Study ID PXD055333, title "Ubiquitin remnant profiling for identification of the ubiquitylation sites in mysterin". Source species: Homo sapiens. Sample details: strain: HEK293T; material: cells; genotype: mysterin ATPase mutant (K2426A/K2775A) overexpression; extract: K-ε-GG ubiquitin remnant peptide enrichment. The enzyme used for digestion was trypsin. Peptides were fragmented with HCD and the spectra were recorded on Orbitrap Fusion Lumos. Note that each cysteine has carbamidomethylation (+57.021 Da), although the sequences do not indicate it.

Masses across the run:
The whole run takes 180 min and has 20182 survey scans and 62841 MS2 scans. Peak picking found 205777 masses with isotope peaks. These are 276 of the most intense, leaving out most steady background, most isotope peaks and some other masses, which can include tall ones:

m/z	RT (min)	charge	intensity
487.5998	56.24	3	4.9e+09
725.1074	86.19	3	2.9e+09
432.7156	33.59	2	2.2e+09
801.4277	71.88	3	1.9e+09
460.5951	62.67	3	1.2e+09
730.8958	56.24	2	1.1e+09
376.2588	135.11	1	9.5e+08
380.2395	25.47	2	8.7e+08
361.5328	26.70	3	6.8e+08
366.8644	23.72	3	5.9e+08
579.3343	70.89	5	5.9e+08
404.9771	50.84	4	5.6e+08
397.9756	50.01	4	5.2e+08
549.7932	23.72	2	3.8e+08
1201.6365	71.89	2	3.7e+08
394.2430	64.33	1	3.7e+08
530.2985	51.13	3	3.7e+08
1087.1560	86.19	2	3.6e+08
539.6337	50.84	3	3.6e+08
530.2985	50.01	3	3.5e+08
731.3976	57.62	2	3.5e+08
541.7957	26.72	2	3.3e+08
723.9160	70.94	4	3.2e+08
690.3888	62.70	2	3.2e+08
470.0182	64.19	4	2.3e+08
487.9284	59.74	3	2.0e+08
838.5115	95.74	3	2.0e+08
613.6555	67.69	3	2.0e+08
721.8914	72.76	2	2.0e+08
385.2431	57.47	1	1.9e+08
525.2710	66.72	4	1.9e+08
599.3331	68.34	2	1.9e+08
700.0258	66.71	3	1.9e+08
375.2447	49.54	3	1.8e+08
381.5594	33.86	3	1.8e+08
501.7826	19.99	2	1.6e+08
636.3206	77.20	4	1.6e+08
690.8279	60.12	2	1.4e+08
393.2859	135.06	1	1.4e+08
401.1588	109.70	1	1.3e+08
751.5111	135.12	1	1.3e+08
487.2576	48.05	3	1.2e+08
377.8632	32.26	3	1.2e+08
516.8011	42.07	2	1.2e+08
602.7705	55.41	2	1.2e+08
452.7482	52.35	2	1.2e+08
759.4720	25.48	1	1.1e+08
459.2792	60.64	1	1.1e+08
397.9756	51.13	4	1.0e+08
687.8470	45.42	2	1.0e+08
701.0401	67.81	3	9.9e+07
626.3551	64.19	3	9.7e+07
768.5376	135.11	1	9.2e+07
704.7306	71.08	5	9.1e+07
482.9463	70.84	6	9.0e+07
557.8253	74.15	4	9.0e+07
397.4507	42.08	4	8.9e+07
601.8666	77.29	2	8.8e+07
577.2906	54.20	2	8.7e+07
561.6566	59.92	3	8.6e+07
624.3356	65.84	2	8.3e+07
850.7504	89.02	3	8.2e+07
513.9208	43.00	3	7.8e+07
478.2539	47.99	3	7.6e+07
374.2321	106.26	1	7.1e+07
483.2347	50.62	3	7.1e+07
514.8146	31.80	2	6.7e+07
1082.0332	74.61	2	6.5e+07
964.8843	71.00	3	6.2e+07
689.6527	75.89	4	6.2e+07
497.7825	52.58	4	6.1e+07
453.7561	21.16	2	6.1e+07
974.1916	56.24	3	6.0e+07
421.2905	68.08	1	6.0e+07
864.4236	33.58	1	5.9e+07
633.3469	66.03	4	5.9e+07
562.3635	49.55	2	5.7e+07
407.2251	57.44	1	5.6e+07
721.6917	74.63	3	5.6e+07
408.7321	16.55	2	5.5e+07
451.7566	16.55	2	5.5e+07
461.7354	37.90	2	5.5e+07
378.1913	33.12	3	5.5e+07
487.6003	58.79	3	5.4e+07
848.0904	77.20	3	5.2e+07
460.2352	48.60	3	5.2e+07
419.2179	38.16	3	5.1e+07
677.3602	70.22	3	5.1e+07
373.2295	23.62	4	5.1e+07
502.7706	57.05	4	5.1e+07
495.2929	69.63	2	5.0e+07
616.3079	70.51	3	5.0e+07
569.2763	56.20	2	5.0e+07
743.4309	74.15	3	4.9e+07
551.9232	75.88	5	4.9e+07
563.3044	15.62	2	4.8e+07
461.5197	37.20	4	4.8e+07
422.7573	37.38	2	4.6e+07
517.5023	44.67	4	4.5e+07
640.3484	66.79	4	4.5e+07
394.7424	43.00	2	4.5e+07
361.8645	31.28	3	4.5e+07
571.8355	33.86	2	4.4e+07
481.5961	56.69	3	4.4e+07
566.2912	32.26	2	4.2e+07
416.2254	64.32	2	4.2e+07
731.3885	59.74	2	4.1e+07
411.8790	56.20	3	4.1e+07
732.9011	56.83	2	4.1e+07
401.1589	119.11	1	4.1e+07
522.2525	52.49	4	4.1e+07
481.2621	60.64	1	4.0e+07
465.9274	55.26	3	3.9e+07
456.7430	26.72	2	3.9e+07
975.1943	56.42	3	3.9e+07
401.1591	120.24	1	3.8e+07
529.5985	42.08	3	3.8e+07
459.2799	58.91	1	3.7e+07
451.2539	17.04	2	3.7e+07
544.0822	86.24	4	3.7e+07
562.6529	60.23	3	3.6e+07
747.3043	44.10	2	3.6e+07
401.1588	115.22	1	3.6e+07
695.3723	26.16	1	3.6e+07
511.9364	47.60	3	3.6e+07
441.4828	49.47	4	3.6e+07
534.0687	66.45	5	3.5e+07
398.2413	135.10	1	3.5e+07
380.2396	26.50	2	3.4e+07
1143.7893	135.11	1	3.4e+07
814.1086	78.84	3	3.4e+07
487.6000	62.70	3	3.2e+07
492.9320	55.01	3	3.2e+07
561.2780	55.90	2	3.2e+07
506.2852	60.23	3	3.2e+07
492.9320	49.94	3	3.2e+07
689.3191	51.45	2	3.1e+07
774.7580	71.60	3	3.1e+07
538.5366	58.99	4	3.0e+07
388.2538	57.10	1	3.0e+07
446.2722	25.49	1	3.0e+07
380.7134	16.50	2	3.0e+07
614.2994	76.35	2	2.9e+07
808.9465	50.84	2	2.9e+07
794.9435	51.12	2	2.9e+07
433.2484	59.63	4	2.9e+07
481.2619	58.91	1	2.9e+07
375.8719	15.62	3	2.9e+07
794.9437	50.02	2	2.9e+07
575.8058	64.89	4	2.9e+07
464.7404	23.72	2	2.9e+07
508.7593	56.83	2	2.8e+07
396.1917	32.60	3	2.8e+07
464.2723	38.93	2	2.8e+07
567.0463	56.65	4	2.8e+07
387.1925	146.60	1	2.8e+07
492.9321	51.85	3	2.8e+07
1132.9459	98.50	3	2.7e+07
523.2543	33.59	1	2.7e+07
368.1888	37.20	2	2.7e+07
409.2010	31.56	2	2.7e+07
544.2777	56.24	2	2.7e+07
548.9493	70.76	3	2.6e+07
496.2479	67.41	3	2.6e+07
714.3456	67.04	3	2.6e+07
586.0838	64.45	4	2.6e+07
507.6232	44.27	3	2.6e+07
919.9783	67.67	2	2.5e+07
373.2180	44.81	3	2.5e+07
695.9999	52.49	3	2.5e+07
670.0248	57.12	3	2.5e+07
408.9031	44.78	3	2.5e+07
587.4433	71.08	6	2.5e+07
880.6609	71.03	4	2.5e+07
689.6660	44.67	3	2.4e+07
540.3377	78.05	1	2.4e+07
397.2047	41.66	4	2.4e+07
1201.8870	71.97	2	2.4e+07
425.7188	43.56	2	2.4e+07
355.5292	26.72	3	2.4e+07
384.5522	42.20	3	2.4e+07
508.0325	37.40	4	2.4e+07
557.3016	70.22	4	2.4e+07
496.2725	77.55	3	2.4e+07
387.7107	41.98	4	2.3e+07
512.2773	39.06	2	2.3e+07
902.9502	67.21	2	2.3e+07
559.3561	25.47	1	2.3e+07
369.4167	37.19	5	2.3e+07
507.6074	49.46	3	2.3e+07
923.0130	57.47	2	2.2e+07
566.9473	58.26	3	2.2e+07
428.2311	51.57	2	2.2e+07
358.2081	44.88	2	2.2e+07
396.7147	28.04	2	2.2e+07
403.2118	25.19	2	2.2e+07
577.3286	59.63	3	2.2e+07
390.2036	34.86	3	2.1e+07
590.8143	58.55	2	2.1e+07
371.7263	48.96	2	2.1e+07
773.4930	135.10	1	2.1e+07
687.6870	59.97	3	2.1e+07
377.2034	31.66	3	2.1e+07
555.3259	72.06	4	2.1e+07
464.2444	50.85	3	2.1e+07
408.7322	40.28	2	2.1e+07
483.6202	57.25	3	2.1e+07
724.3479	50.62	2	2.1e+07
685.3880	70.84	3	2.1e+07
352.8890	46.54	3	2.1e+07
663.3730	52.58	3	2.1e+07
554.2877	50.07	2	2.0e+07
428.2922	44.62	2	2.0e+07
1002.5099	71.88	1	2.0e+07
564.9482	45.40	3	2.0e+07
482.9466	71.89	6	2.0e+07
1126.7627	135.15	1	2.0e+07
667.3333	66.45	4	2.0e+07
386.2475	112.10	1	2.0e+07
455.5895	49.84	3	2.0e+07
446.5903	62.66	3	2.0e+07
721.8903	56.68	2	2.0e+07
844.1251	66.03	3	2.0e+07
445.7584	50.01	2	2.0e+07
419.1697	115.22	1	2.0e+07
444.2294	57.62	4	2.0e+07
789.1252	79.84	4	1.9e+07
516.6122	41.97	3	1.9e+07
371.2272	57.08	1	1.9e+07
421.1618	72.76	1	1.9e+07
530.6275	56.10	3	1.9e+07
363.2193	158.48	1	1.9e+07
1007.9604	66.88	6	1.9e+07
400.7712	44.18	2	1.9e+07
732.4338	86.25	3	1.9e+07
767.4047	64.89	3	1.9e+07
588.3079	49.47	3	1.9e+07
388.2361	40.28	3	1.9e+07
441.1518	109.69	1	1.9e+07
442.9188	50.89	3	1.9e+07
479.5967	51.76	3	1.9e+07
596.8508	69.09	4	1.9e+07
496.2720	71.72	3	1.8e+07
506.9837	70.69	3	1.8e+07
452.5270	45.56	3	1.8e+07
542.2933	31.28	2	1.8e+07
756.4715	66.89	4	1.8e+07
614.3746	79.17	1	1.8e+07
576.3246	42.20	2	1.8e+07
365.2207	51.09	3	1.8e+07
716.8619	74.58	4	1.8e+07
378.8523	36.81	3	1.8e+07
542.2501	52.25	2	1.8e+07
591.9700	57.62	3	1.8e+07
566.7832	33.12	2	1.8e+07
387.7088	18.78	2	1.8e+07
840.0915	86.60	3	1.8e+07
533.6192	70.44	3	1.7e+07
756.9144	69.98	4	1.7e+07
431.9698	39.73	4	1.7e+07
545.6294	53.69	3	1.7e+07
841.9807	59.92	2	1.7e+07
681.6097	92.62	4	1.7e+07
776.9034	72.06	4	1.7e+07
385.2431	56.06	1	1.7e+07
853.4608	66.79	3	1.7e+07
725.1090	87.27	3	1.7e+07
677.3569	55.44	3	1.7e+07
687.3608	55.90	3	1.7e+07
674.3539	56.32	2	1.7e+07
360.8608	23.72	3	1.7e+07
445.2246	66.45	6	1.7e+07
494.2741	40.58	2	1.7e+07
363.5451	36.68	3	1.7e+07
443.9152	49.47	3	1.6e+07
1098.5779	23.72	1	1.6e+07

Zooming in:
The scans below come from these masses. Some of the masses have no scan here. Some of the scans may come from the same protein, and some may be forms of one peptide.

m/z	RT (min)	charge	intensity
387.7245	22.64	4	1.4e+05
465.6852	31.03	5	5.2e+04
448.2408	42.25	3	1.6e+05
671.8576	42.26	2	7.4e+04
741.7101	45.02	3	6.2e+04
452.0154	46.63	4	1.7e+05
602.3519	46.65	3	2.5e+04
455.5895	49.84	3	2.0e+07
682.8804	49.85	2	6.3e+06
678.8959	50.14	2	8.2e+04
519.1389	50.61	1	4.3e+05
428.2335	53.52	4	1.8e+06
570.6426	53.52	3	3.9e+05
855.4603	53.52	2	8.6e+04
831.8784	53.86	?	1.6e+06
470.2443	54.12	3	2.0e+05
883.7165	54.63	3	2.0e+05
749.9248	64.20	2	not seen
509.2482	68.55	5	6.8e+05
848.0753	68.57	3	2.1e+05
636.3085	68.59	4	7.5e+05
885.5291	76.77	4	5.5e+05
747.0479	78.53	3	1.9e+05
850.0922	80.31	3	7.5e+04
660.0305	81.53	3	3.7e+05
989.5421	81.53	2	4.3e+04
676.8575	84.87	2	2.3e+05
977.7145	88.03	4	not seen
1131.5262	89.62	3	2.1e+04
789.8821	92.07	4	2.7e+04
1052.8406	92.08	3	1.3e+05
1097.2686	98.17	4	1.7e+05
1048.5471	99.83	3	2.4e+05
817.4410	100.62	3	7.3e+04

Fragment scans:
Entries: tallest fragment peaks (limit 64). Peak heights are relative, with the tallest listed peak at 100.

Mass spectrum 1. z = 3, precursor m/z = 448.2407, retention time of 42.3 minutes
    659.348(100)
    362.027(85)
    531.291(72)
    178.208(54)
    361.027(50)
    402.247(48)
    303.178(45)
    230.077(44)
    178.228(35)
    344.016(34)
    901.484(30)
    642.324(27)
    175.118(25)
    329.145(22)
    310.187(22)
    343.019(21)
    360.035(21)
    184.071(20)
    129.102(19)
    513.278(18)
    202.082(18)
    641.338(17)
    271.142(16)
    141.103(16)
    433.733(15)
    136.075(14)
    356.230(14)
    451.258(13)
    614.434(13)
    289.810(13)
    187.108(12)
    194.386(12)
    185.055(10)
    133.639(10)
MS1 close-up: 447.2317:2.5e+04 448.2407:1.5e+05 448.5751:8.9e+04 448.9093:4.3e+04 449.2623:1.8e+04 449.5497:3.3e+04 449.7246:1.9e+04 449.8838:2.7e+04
Candidate: NDVLK[GG]QEVQR (prob. 0.99)
Interpreted peaks:
  175.12 y1
  202.08 a2
  230.08 b2
  303.18 y2
  329.15 b3
  356.23 internal LK[GG]
  402.25 y3
  513.28 y4-H2O
  531.29 y4
  641.34 y5-H2O
  642.32 y5-NH3
  659.35 y5
  901.48 y6

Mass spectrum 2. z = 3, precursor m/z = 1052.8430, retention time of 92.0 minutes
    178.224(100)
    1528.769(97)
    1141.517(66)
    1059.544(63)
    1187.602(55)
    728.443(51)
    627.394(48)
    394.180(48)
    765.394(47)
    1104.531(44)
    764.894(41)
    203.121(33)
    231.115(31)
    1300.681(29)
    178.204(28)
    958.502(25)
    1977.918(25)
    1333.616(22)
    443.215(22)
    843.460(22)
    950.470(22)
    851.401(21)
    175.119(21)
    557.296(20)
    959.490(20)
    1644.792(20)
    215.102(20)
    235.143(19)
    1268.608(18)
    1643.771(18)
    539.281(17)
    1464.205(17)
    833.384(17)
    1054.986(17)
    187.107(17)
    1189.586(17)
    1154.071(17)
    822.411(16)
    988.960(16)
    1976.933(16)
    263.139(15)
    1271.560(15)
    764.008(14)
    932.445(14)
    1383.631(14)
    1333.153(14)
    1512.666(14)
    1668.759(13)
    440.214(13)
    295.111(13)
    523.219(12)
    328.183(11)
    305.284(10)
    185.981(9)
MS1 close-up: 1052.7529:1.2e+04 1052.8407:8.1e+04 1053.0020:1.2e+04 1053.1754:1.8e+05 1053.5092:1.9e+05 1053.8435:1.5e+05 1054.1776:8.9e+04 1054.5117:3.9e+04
Candidate: VMYVEGTAVVMGFEDPMLQTDDTPIK[GG]R (prob. 0.99)
Interpreted peaks:
  175.12 y1
  203.12 a2
  231.12 b2
  235.14 internal YV-CO
  263.14 internal YV
  295.11 internal MY
  394.18 b3
  523.22 internal MYVE
  627.39 y4
  728.44 y5
  764.89 y12 2+
  765.39 y12 2+ 13C
  822.41 y13 2+
  833.38 b8-H2O
  843.46 y6
  851.40 b8
  932.45 b9-H2O
  950.47 b9
  958.50 y7
  988.96 y16 2+
  1059.54 y8
  1187.60 y9
  1300.68 y10
  1528.77 y12
  1976.93 y16

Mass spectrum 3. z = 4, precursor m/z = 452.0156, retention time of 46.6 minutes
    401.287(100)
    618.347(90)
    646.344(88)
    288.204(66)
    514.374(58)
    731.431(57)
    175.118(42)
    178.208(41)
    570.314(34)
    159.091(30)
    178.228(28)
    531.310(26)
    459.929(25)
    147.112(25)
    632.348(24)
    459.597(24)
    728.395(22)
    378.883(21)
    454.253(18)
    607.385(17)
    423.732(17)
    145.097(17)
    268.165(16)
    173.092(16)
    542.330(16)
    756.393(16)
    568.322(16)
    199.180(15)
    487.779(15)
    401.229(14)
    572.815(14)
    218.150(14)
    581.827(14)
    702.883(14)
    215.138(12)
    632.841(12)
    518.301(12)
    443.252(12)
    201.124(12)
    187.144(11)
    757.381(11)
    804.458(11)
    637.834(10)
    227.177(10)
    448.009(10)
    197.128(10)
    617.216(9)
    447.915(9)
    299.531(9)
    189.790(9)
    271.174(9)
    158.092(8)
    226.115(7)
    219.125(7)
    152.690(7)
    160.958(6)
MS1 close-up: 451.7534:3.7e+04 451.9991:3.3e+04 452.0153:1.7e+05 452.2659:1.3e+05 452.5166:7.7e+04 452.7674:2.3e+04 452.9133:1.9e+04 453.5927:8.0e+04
Candidate: EIRRYQKSTELLIR (prob. 0.99)
Interpreted peaks:
  158.09 y1-NH3
  175.12 y1
  215.14 a2
  271.17 y2-NH3
  288.20 y2
  401.29 y3
  423.73 b6 2+
  487.78 b7 2+
  514.37 y4
  572.82 b9-H2O 2+
  581.83 b9 2+
  637.83 b10-NH3 2+
  646.34 b10 2+
  702.88 b11 2+

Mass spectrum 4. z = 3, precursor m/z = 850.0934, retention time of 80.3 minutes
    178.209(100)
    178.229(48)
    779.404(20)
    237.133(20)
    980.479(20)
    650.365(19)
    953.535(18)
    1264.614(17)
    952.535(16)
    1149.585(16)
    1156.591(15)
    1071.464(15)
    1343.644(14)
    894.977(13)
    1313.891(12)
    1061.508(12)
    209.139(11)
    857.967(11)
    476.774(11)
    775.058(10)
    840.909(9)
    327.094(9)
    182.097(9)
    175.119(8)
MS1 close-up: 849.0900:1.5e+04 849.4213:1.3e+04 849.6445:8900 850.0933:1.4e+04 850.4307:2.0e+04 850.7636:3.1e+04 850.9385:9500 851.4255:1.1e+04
Candidate: HVAEVLEYTK[GG]DEQLESLFQR (prob. 0.90)
Interpreted peaks:
  175.12 y1
  209.14 a2
  237.13 b2
  650.37 y5
  779.40 y6
  1149.59 y9
  1156.59 y18 2+
  1264.61 y10

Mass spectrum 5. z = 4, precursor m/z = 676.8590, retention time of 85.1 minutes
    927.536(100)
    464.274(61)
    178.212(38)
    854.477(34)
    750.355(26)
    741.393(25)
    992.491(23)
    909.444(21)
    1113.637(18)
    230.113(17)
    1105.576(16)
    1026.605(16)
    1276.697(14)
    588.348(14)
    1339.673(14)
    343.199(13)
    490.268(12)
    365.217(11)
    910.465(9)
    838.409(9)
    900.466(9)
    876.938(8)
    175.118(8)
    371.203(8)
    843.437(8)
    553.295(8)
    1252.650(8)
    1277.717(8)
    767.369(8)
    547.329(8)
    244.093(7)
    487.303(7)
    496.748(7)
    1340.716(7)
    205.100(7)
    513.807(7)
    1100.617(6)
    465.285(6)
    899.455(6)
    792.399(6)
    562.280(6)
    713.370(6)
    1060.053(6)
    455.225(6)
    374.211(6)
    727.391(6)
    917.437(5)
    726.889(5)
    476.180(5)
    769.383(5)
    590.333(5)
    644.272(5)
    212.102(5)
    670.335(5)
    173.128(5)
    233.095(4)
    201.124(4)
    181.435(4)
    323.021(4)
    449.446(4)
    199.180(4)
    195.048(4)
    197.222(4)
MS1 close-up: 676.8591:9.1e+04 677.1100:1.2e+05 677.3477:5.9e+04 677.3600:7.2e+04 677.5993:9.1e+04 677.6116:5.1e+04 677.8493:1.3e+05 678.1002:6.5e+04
Candidate: KMALNSLM[Oxidation]SLMKLM[Oxidation]GPK[GG]HVSSVR (prob. 0.60) or KM[Oxidation]ALNSLMSLMKLM[Oxidation]GPK[GG]HVSSVR (prob. 0.20) or KMALNSLM[Oxidation]SLM[Oxidation]KLMGPK[GG]HVSSVR (prob. 0.05)
Interpreted peaks, assuming the first:
  175.12 y1
  371.20 b7-NH3 2+
  490.27 y12 3+
  496.75 b9 2+
  547.33 y5
  553.30 b10 2+
  741.39 b7-NH3
  992.49 b9
  1105.58 b10
  1340.72 y11

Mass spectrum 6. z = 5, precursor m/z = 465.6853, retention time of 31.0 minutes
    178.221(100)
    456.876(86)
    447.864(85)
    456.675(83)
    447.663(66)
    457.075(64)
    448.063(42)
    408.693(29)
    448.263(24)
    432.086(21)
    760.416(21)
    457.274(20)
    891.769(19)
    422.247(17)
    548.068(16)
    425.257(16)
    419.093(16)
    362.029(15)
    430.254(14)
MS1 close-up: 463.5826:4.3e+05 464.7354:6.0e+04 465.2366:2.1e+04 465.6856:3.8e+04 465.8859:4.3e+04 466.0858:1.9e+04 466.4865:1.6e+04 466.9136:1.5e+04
Candidate: unassigned

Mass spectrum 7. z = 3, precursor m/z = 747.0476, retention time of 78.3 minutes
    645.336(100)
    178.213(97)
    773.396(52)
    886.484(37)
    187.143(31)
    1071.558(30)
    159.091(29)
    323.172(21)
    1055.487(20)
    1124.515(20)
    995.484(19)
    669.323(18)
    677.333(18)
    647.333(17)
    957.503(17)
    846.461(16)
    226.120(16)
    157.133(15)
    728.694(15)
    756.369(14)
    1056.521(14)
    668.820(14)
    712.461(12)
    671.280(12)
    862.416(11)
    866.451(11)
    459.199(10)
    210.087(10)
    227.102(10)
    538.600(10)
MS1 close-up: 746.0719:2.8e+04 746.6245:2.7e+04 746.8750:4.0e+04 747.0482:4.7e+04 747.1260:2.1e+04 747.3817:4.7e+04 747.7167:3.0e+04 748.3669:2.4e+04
Candidate: [Acetyl]-MERPDK[GG]AALNALQPPEFR (prob. 0.99)
Interpreted peaks:
  226.12 y3 2+
  227.10 internal PE
  323.17 y5 2+
  459.20 b3
  645.34 y5
  668.82 b11-NH3 2+
  669.32 b11-NH3 2+ 13C
  671.28 b5
  677.33 b11 2+
  756.37 y6-NH3
  773.40 y6
  886.48 y7
  957.50 y8
  1055.49 b8
  1071.56 y9

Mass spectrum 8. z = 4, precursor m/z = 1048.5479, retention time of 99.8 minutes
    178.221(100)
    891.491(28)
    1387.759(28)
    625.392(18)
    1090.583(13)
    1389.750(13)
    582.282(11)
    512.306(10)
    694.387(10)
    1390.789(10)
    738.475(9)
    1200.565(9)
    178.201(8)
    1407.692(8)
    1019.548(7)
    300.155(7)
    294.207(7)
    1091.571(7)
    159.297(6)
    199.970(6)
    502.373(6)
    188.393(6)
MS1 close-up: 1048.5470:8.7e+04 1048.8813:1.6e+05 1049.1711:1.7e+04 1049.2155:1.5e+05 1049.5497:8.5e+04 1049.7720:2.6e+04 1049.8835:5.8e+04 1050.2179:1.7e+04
Candidate: no peptide assigned

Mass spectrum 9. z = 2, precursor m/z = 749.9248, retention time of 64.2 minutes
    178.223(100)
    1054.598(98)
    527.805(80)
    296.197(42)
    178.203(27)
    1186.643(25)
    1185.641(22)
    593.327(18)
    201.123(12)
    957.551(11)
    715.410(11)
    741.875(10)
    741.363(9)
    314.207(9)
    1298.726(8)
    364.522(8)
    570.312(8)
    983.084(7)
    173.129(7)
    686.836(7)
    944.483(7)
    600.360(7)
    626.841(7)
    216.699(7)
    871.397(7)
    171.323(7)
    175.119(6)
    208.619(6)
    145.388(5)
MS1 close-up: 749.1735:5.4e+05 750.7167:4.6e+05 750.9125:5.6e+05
Candidate: VTIMPK[GG]DIQLAR (prob. 0.99)
Interpreted peaks:
  173.13 a2
  175.12 y1
  201.12 b2
  296.20 b3-H2O
  314.21 b3
  527.81 y8 2+
  593.33 y9 2+
  715.41 y6
  957.55 y7
  1054.60 y8
  1185.64 y9
  1186.64 y9 13C
  1298.73 y10

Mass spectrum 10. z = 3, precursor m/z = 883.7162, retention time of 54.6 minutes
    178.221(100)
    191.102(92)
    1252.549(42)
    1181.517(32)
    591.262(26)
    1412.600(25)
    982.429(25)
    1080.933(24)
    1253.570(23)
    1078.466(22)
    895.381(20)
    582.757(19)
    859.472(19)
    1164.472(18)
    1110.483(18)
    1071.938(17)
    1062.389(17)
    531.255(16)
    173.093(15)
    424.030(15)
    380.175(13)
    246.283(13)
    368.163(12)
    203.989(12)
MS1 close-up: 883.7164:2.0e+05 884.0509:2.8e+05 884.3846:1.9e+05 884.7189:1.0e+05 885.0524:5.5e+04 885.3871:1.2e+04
Candidate: SSGGK[GG]GGSYSQAACSDSAQGSDVSLTA (prob. 0.90)
Interpreted peaks:
  173.09 y2-H2O
  191.10 y2
  531.26 b5
  582.76 b12-NH3 2+
  591.26 b12 2+
  895.38 b9
  982.43 b10
  1110.48 b11
  1164.47 b12-NH3
  1181.52 b12
  1252.55 b13
  1412.60 b14

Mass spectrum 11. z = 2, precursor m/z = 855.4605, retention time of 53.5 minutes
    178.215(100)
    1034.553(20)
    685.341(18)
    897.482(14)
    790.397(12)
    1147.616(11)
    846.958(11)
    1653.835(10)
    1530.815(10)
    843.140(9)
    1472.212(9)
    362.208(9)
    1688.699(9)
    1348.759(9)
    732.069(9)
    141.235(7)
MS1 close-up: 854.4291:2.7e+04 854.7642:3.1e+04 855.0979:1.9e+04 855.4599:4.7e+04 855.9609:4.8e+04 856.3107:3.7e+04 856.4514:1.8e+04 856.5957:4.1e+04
Candidate: KYAAELHLVHWNTK (prob. 0.90)
Interpreted peaks:
  362.21 y3
  685.34 y5
  846.96 prec-NH3 2+
  897.48 y7
  1034.55 y8
  1147.62 y9

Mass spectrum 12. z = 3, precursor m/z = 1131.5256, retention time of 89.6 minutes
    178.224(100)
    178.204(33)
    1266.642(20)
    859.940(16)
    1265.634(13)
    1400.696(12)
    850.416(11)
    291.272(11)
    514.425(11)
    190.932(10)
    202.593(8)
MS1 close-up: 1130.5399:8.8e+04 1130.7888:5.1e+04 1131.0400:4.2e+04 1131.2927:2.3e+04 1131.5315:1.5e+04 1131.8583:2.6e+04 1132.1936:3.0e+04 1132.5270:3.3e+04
Candidate: LGYFPGQCEWIYCPGDAISSVAASEK[GG]STGK (prob. 0.50) or LGYFPGQCEWIYCPGDAISSVAASEKSTGK[GG] (prob. 0.10)
Interpreted peaks, assuming the first:
  850.42 y7
  859.94 y17 2+
  1265.63 y12

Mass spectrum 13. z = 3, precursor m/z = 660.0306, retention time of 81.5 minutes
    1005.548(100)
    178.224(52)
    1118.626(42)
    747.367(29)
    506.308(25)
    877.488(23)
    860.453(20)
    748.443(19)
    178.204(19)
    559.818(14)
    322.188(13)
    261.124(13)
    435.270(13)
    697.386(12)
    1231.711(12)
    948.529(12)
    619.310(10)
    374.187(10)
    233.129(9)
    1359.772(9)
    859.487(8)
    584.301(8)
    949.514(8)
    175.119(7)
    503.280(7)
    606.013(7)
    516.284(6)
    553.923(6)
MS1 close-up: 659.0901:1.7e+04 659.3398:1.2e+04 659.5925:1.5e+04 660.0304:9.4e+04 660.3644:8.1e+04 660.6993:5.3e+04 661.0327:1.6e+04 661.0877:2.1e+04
Candidate: YPASTVQILGAEK[GG]ALFR (prob. 0.99)
Interpreted peaks:
  175.12 y1
  233.13 a2
  261.12 b2
  322.19 y2
  435.27 y3
  503.28 y8 2+
  506.31 y4
  559.82 y9 2+
  584.30 internal PASTVQ
  619.31 b6
  747.37 b7
  748.44 y5
  859.49 y15 2+
  860.45 b8
  877.49 y6
  948.53 y7
  1005.55 y8
  1118.63 y9
  1231.71 y10
  1359.77 y11

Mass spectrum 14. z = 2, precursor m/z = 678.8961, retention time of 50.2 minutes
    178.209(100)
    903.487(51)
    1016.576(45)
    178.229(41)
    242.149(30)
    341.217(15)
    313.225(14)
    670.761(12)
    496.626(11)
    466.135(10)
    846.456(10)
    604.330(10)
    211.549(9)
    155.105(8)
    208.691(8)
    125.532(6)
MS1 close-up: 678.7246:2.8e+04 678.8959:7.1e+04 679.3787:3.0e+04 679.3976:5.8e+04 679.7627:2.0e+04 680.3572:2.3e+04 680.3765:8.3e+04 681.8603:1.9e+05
Candidate: AGLVIGK[GG]GGETIK (prob. 0.90)
Interpreted peaks:
  242.15 b3
  313.23 a4
  341.22 b4
  604.33 y6
  903.49 y8
  1016.58 y9

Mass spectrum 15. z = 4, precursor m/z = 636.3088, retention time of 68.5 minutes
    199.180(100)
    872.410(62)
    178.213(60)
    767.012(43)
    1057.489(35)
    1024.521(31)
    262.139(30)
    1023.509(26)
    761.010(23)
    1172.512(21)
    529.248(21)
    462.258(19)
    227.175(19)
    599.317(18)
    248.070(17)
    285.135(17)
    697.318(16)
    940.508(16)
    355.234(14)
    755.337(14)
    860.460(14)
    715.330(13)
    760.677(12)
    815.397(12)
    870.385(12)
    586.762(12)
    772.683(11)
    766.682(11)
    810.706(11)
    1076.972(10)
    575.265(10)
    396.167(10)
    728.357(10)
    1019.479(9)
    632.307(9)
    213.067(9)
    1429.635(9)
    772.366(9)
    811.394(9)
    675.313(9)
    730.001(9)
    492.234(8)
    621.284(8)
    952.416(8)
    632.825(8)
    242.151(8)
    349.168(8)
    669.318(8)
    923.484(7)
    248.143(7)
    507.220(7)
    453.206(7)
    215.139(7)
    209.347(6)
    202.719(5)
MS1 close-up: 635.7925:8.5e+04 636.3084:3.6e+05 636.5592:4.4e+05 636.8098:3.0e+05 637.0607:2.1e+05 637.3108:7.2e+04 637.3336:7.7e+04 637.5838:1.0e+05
Candidate: LIQFHFHW[Trp->Kynurenin]GSLDGQGSEHTVDK (prob. 0.90)
Interpreted peaks:
  199.18 a2
  227.18 b2
  242.15 internal IQ
  262.14 y2
  285.14 internal FH
  355.23 b3
  453.21 internal HTVD
  462.26 y4
  529.25 y10 2+
  586.76 y11 2+
  599.32 y5
  715.33 y14 2+
  728.36 y6
  730.00 y19 3+
  772.68 y20 3+
  815.40 y7
  870.39 y16-NH3 2+
  872.41 y8
  923.48 b7
  1057.49 y10
  1172.51 y11

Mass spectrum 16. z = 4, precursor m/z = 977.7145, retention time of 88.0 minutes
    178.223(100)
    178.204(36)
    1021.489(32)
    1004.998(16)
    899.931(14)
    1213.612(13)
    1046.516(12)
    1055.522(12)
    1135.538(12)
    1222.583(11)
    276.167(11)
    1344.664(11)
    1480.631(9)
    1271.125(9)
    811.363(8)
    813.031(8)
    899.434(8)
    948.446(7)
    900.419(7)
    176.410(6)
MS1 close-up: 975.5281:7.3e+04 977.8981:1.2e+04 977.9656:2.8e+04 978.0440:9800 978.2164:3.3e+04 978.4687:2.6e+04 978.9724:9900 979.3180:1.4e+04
Candidate: LQGK[GG]SLFGFSGSHSYSPITVESDFSNPLYEAGDTR (prob. 0.60)
Interpreted peaks:
  276.17 y2
  811.36 y7
  899.43 b16 2+
  899.93 b16 2+ 13C
  900.42 y16 2+
  1021.49 y9
  1046.52 b19-NH3 2+
  1135.54 y10
  1222.58 y11

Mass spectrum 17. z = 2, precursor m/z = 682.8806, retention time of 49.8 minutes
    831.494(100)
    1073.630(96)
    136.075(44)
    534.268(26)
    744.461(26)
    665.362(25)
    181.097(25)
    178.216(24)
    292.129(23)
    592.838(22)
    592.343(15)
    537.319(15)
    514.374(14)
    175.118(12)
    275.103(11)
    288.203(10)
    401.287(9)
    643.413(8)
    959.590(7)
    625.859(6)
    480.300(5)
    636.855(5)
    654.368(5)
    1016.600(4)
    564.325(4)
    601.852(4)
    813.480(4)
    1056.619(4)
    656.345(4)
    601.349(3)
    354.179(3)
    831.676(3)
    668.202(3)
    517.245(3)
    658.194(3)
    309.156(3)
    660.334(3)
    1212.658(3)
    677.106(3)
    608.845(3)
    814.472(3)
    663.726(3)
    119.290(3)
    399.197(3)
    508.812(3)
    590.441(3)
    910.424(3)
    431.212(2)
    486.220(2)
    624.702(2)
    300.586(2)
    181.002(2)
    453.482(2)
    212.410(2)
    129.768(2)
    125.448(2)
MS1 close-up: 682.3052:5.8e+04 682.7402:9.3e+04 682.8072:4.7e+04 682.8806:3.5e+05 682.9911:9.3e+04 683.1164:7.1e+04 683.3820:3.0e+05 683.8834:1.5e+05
Compared with scan 3, this peptide measures about 440.29 Da lighter. Recurring here: that scan's y1, y2, y3 and y4.
Candidate: YQK[GG]STELLIR (prob. 0.99)
Interpreted peaks:
  136.08 imm Y
  175.12 y1
  275.10 b2-NH3
  288.20 y2
  292.13 b2
  401.29 y3
  431.21 internal STEL
  514.37 y4
  517.25 b3-NH3
  534.27 b3
  537.32 y8 2+
  592.34 y9-H2O 2+
  592.84 y9-NH3 2+
  601.35 y9 2+
  601.85 y9 2+ 13C
  643.41 y5
  744.46 y6
  813.48 y7-H2O
  814.47 y7-NH3
  831.49 y7
  1073.63 y8

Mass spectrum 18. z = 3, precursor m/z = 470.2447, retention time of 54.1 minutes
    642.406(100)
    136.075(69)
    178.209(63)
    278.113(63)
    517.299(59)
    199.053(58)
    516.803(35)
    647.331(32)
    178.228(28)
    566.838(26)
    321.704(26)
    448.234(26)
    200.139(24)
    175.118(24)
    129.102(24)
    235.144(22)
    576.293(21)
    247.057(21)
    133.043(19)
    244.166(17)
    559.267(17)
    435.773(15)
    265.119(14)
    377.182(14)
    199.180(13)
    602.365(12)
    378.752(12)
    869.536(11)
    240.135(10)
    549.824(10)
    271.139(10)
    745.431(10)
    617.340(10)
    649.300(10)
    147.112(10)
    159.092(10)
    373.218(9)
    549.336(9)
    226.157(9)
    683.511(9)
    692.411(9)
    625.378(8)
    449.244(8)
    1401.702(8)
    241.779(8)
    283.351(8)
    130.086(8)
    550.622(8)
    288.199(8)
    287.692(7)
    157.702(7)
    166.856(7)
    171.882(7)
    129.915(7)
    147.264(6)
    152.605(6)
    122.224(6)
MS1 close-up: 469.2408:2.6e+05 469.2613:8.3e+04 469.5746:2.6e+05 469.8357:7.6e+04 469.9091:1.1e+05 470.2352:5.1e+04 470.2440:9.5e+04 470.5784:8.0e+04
Candidate: IK[GG]FVCAQCLR (prob. 0.90)
Interpreted peaks:
  133.04 imm C(cam)
  175.12 y1
  288.20 y2
  448.23 y3
  559.27 y4-NH3
  576.29 y4
  602.37 b4
  647.33 y5

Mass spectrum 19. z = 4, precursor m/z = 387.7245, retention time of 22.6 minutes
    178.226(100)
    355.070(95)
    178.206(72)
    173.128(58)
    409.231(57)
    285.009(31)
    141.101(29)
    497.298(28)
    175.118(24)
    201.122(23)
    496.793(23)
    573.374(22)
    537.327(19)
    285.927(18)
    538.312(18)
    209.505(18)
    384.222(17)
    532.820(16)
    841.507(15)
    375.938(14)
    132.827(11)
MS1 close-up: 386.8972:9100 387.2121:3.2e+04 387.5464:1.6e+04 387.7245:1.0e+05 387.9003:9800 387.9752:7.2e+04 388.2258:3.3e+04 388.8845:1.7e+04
Candidate: KSAPATGGVK[GG]KPHR (prob. 0.80)
Interpreted peaks:
  175.12 y1
  384.22 b4
  409.23 y3
  496.79 y8 2+
  497.30 y8 2+ 13C
  537.33 y4
  538.31 y9-H2O 2+

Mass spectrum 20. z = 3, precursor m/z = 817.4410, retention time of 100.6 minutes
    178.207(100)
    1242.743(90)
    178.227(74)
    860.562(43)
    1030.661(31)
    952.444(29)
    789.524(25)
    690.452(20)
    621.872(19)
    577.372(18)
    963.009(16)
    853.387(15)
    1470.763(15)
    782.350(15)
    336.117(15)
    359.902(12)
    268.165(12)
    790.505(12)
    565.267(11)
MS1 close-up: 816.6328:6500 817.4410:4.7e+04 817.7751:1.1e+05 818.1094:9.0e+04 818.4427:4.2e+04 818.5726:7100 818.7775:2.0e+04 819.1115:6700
Candidate: YGDFGK[GG]AVQQPDGLAVLGIFLK (prob. 0.90)
Interpreted peaks:
  336.12 b3
  577.37 y5
  621.87 y12 2+
  690.45 y6
  782.35 b6
  789.52 y7
  853.39 b7
  860.56 y8
  952.44 b8
  1030.66 y10
  1242.74 y12

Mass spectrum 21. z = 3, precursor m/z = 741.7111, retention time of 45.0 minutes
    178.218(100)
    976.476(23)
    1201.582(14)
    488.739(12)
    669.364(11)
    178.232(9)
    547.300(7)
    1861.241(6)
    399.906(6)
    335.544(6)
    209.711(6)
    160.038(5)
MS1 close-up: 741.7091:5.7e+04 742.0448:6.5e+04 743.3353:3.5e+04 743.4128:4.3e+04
Candidate: K[GG]IGQQPQQPGAPPQQDYTK (prob. 0.60)
Interpreted peaks:
  488.74 y8 2+
  669.36 b5
  976.48 y8
  1201.58 y11

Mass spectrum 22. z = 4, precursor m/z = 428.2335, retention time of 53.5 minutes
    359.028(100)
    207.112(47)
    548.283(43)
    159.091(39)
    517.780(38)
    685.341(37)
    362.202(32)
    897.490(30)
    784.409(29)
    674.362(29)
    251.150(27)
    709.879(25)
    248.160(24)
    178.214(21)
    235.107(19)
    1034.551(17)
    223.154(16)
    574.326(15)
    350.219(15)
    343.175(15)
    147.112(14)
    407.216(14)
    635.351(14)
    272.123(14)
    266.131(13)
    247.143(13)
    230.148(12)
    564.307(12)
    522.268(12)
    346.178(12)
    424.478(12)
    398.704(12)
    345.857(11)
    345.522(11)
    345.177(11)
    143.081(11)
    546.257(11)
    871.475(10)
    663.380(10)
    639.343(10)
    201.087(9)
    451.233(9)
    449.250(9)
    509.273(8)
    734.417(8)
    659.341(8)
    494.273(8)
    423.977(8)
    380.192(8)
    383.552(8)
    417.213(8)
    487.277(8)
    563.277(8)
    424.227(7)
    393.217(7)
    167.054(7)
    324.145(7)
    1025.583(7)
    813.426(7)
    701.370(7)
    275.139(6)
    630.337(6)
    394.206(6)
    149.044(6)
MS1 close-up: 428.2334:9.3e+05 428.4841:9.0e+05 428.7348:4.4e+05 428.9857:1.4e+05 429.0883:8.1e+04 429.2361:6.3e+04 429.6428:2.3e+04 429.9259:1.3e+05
Same neutral mass as scan 11, at another charge and at about the same time. Recurring here: that scan's y3, y5, y7 and y8.
Candidate: KYAAELHLVHWNTK (prob. 0.99)
Interpreted peaks:
  143.08 internal AA
  147.11 y1
  159.09 imm W
  201.09 internal AE
  207.11 internal YA-CO
  223.15 internal LH-CO
  230.15 y2-H2O
  235.11 internal YA
  248.16 y2
  251.15 internal LH
  266.13 y4-NH3 2+
  272.12 internal AAE
  275.14 b2-NH3
  324.15 internal HW
  343.18 y5 2+
  345.18 y3-NH3
  345.52 y8 3+
  345.86 y8 3+ 13C
  346.18 b3-NH3
  350.22 internal HLV
  362.20 y3
  380.19 internal ELH
  398.70 b7-NH3 2+
  407.22 b7 2+
  417.21 b4-NH3
  423.98 prec-NH3 4+
  424.23 prec-NH3 4+ 13C
  424.48 prec-NH3 4+ 13C2
  449.25 y7 2+
  451.23 internal AELH
  487.28 internal HLVH
  517.78 y8 2+
  546.26 b5-NH3
  548.28 y4
  563.28 b5
  574.33 y9 2+
  630.34 y10-NH3 2+
  659.34 b6-NH3
  674.36 y11 2+
  685.34 y5
  701.37 y12-NH3 2+
  709.88 y12 2+
  784.41 y6
  813.43 b7
  897.49 y7
  1025.58 b9
  1034.55 y8

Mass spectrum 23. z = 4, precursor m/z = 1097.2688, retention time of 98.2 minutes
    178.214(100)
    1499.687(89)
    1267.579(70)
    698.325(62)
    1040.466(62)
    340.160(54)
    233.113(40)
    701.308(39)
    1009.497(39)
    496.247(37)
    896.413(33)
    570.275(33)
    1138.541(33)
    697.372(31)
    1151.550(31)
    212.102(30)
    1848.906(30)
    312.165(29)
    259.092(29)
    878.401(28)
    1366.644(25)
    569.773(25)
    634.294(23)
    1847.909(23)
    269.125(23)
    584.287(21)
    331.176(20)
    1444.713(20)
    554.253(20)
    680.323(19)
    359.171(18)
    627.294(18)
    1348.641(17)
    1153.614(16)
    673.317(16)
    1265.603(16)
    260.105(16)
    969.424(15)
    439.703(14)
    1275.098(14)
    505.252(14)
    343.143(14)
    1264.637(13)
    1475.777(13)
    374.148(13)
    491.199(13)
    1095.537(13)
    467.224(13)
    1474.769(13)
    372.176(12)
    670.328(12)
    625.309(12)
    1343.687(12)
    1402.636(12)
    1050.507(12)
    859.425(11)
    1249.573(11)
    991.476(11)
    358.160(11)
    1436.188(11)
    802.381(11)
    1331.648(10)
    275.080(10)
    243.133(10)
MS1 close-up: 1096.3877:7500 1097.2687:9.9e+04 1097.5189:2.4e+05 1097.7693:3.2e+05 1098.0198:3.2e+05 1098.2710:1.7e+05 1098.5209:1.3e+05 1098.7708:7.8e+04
Candidate: no reliable match

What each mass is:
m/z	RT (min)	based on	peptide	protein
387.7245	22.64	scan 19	KSAPATGGVK[GG]KPHR (uncertain)	H3C15 (or a close relative), if the peptide is right
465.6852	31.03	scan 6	no label	-
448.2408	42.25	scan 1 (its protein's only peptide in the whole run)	NDVLK[GG]QEVQR	SHPK (rests on one peptide)
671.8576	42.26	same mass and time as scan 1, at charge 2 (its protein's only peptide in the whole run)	NDVLK[GG]QEVQR	SHPK (rests on one peptide)
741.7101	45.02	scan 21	K[GG]IGQQPQQPGAPPQQDYTK (uncertain)	KHSRP, if the peptide is right
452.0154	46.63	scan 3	EIRRYQKSTELLIR	H3C15 (or a close relative)
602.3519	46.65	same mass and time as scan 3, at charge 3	EIRRYQKSTELLIR	H3C15 (or a close relative)
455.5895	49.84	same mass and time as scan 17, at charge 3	YQK[GG]STELLIR	H3C15 (or a close relative)
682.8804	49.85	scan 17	YQK[GG]STELLIR	H3C15 (or a close relative)
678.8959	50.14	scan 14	AGLVIGK[GG]GGETIK	KHSRP (or a close relative)
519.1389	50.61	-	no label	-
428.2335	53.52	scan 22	KYAAELHLVHWNTK	CA2
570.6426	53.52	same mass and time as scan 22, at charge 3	KYAAELHLVHWNTK	CA2
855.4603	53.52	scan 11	KYAAELHLVHWNTK	CA2
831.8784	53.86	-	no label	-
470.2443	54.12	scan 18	IK[GG]FVCAQCLR	ZC3H7A
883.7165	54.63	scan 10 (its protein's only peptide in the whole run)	SSGGK[GG]GGSYSQAACSDSAQGSDVSLTA	HLA-B (rests on one peptide)
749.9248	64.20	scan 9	VTIMPK[GG]DIQLAR	H3C15 (or a close relative)
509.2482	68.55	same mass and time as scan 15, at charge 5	LIQFHFHW[Trp->Kynurenin]GSLDGQGSEHTVDK	CA2
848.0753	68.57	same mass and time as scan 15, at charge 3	LIQFHFHW[Trp->Kynurenin]GSLDGQGSEHTVDK	CA2
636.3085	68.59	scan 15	LIQFHFHW[Trp->Kynurenin]GSLDGQGSEHTVDK	CA2
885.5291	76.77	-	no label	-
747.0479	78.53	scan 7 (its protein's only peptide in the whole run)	[Acetyl]-MERPDK[GG]AALNALQPPEFR	VMA21 (rests on one peptide)
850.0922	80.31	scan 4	HVAEVLEYTK[GG]DEQLESLFQR	EIF2S1
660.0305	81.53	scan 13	YPASTVQILGAEK[GG]ALFR	NOP56
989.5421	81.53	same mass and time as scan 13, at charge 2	YPASTVQILGAEK[GG]ALFR	NOP56
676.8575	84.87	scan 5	KMALNSLM[Oxidation]SLMKLM[Oxidation]GPK[GG]HVSSVR (site uncertain)	ATR
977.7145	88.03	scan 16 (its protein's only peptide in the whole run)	LQGK[GG]SLFGFSGSHSYSPITVESDFSNPLYEAGDTR (uncertain)	SEZ6L2, if the peptide is right (rests on one peptide)
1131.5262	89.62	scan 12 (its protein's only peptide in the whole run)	LGYFPGQCEWIYCPGDAISSVAASEK[GG]STGK (uncertain)	PPWD1, if the peptide is right (rests on one peptide)
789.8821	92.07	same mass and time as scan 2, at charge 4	VMYVEGTAVVMGFEDPMLQTDDTPIK[GG]R	MINDY3
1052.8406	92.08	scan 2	VMYVEGTAVVMGFEDPMLQTDDTPIK[GG]R	MINDY3
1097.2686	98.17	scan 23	no label	-
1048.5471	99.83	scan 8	no label	-
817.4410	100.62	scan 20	YGDFGK[GG]AVQQPDGLAVLGIFLK	CA2

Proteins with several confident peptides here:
- Scans 3, 9 and 17: 3 peptides of Histone H3.2 (H3C15, Q71DI3). These scans cover residues 51-64 and 118-129 of its 136 residues. Each could also come from a close relative. Scan 19 may belong here too.
- Scans 11, 15, 20 and 22: 3 peptides of Carbonic anhydrase 2 (CA2, P00918). These scans cover residues 90-111 and 113-148 of its 260 residues.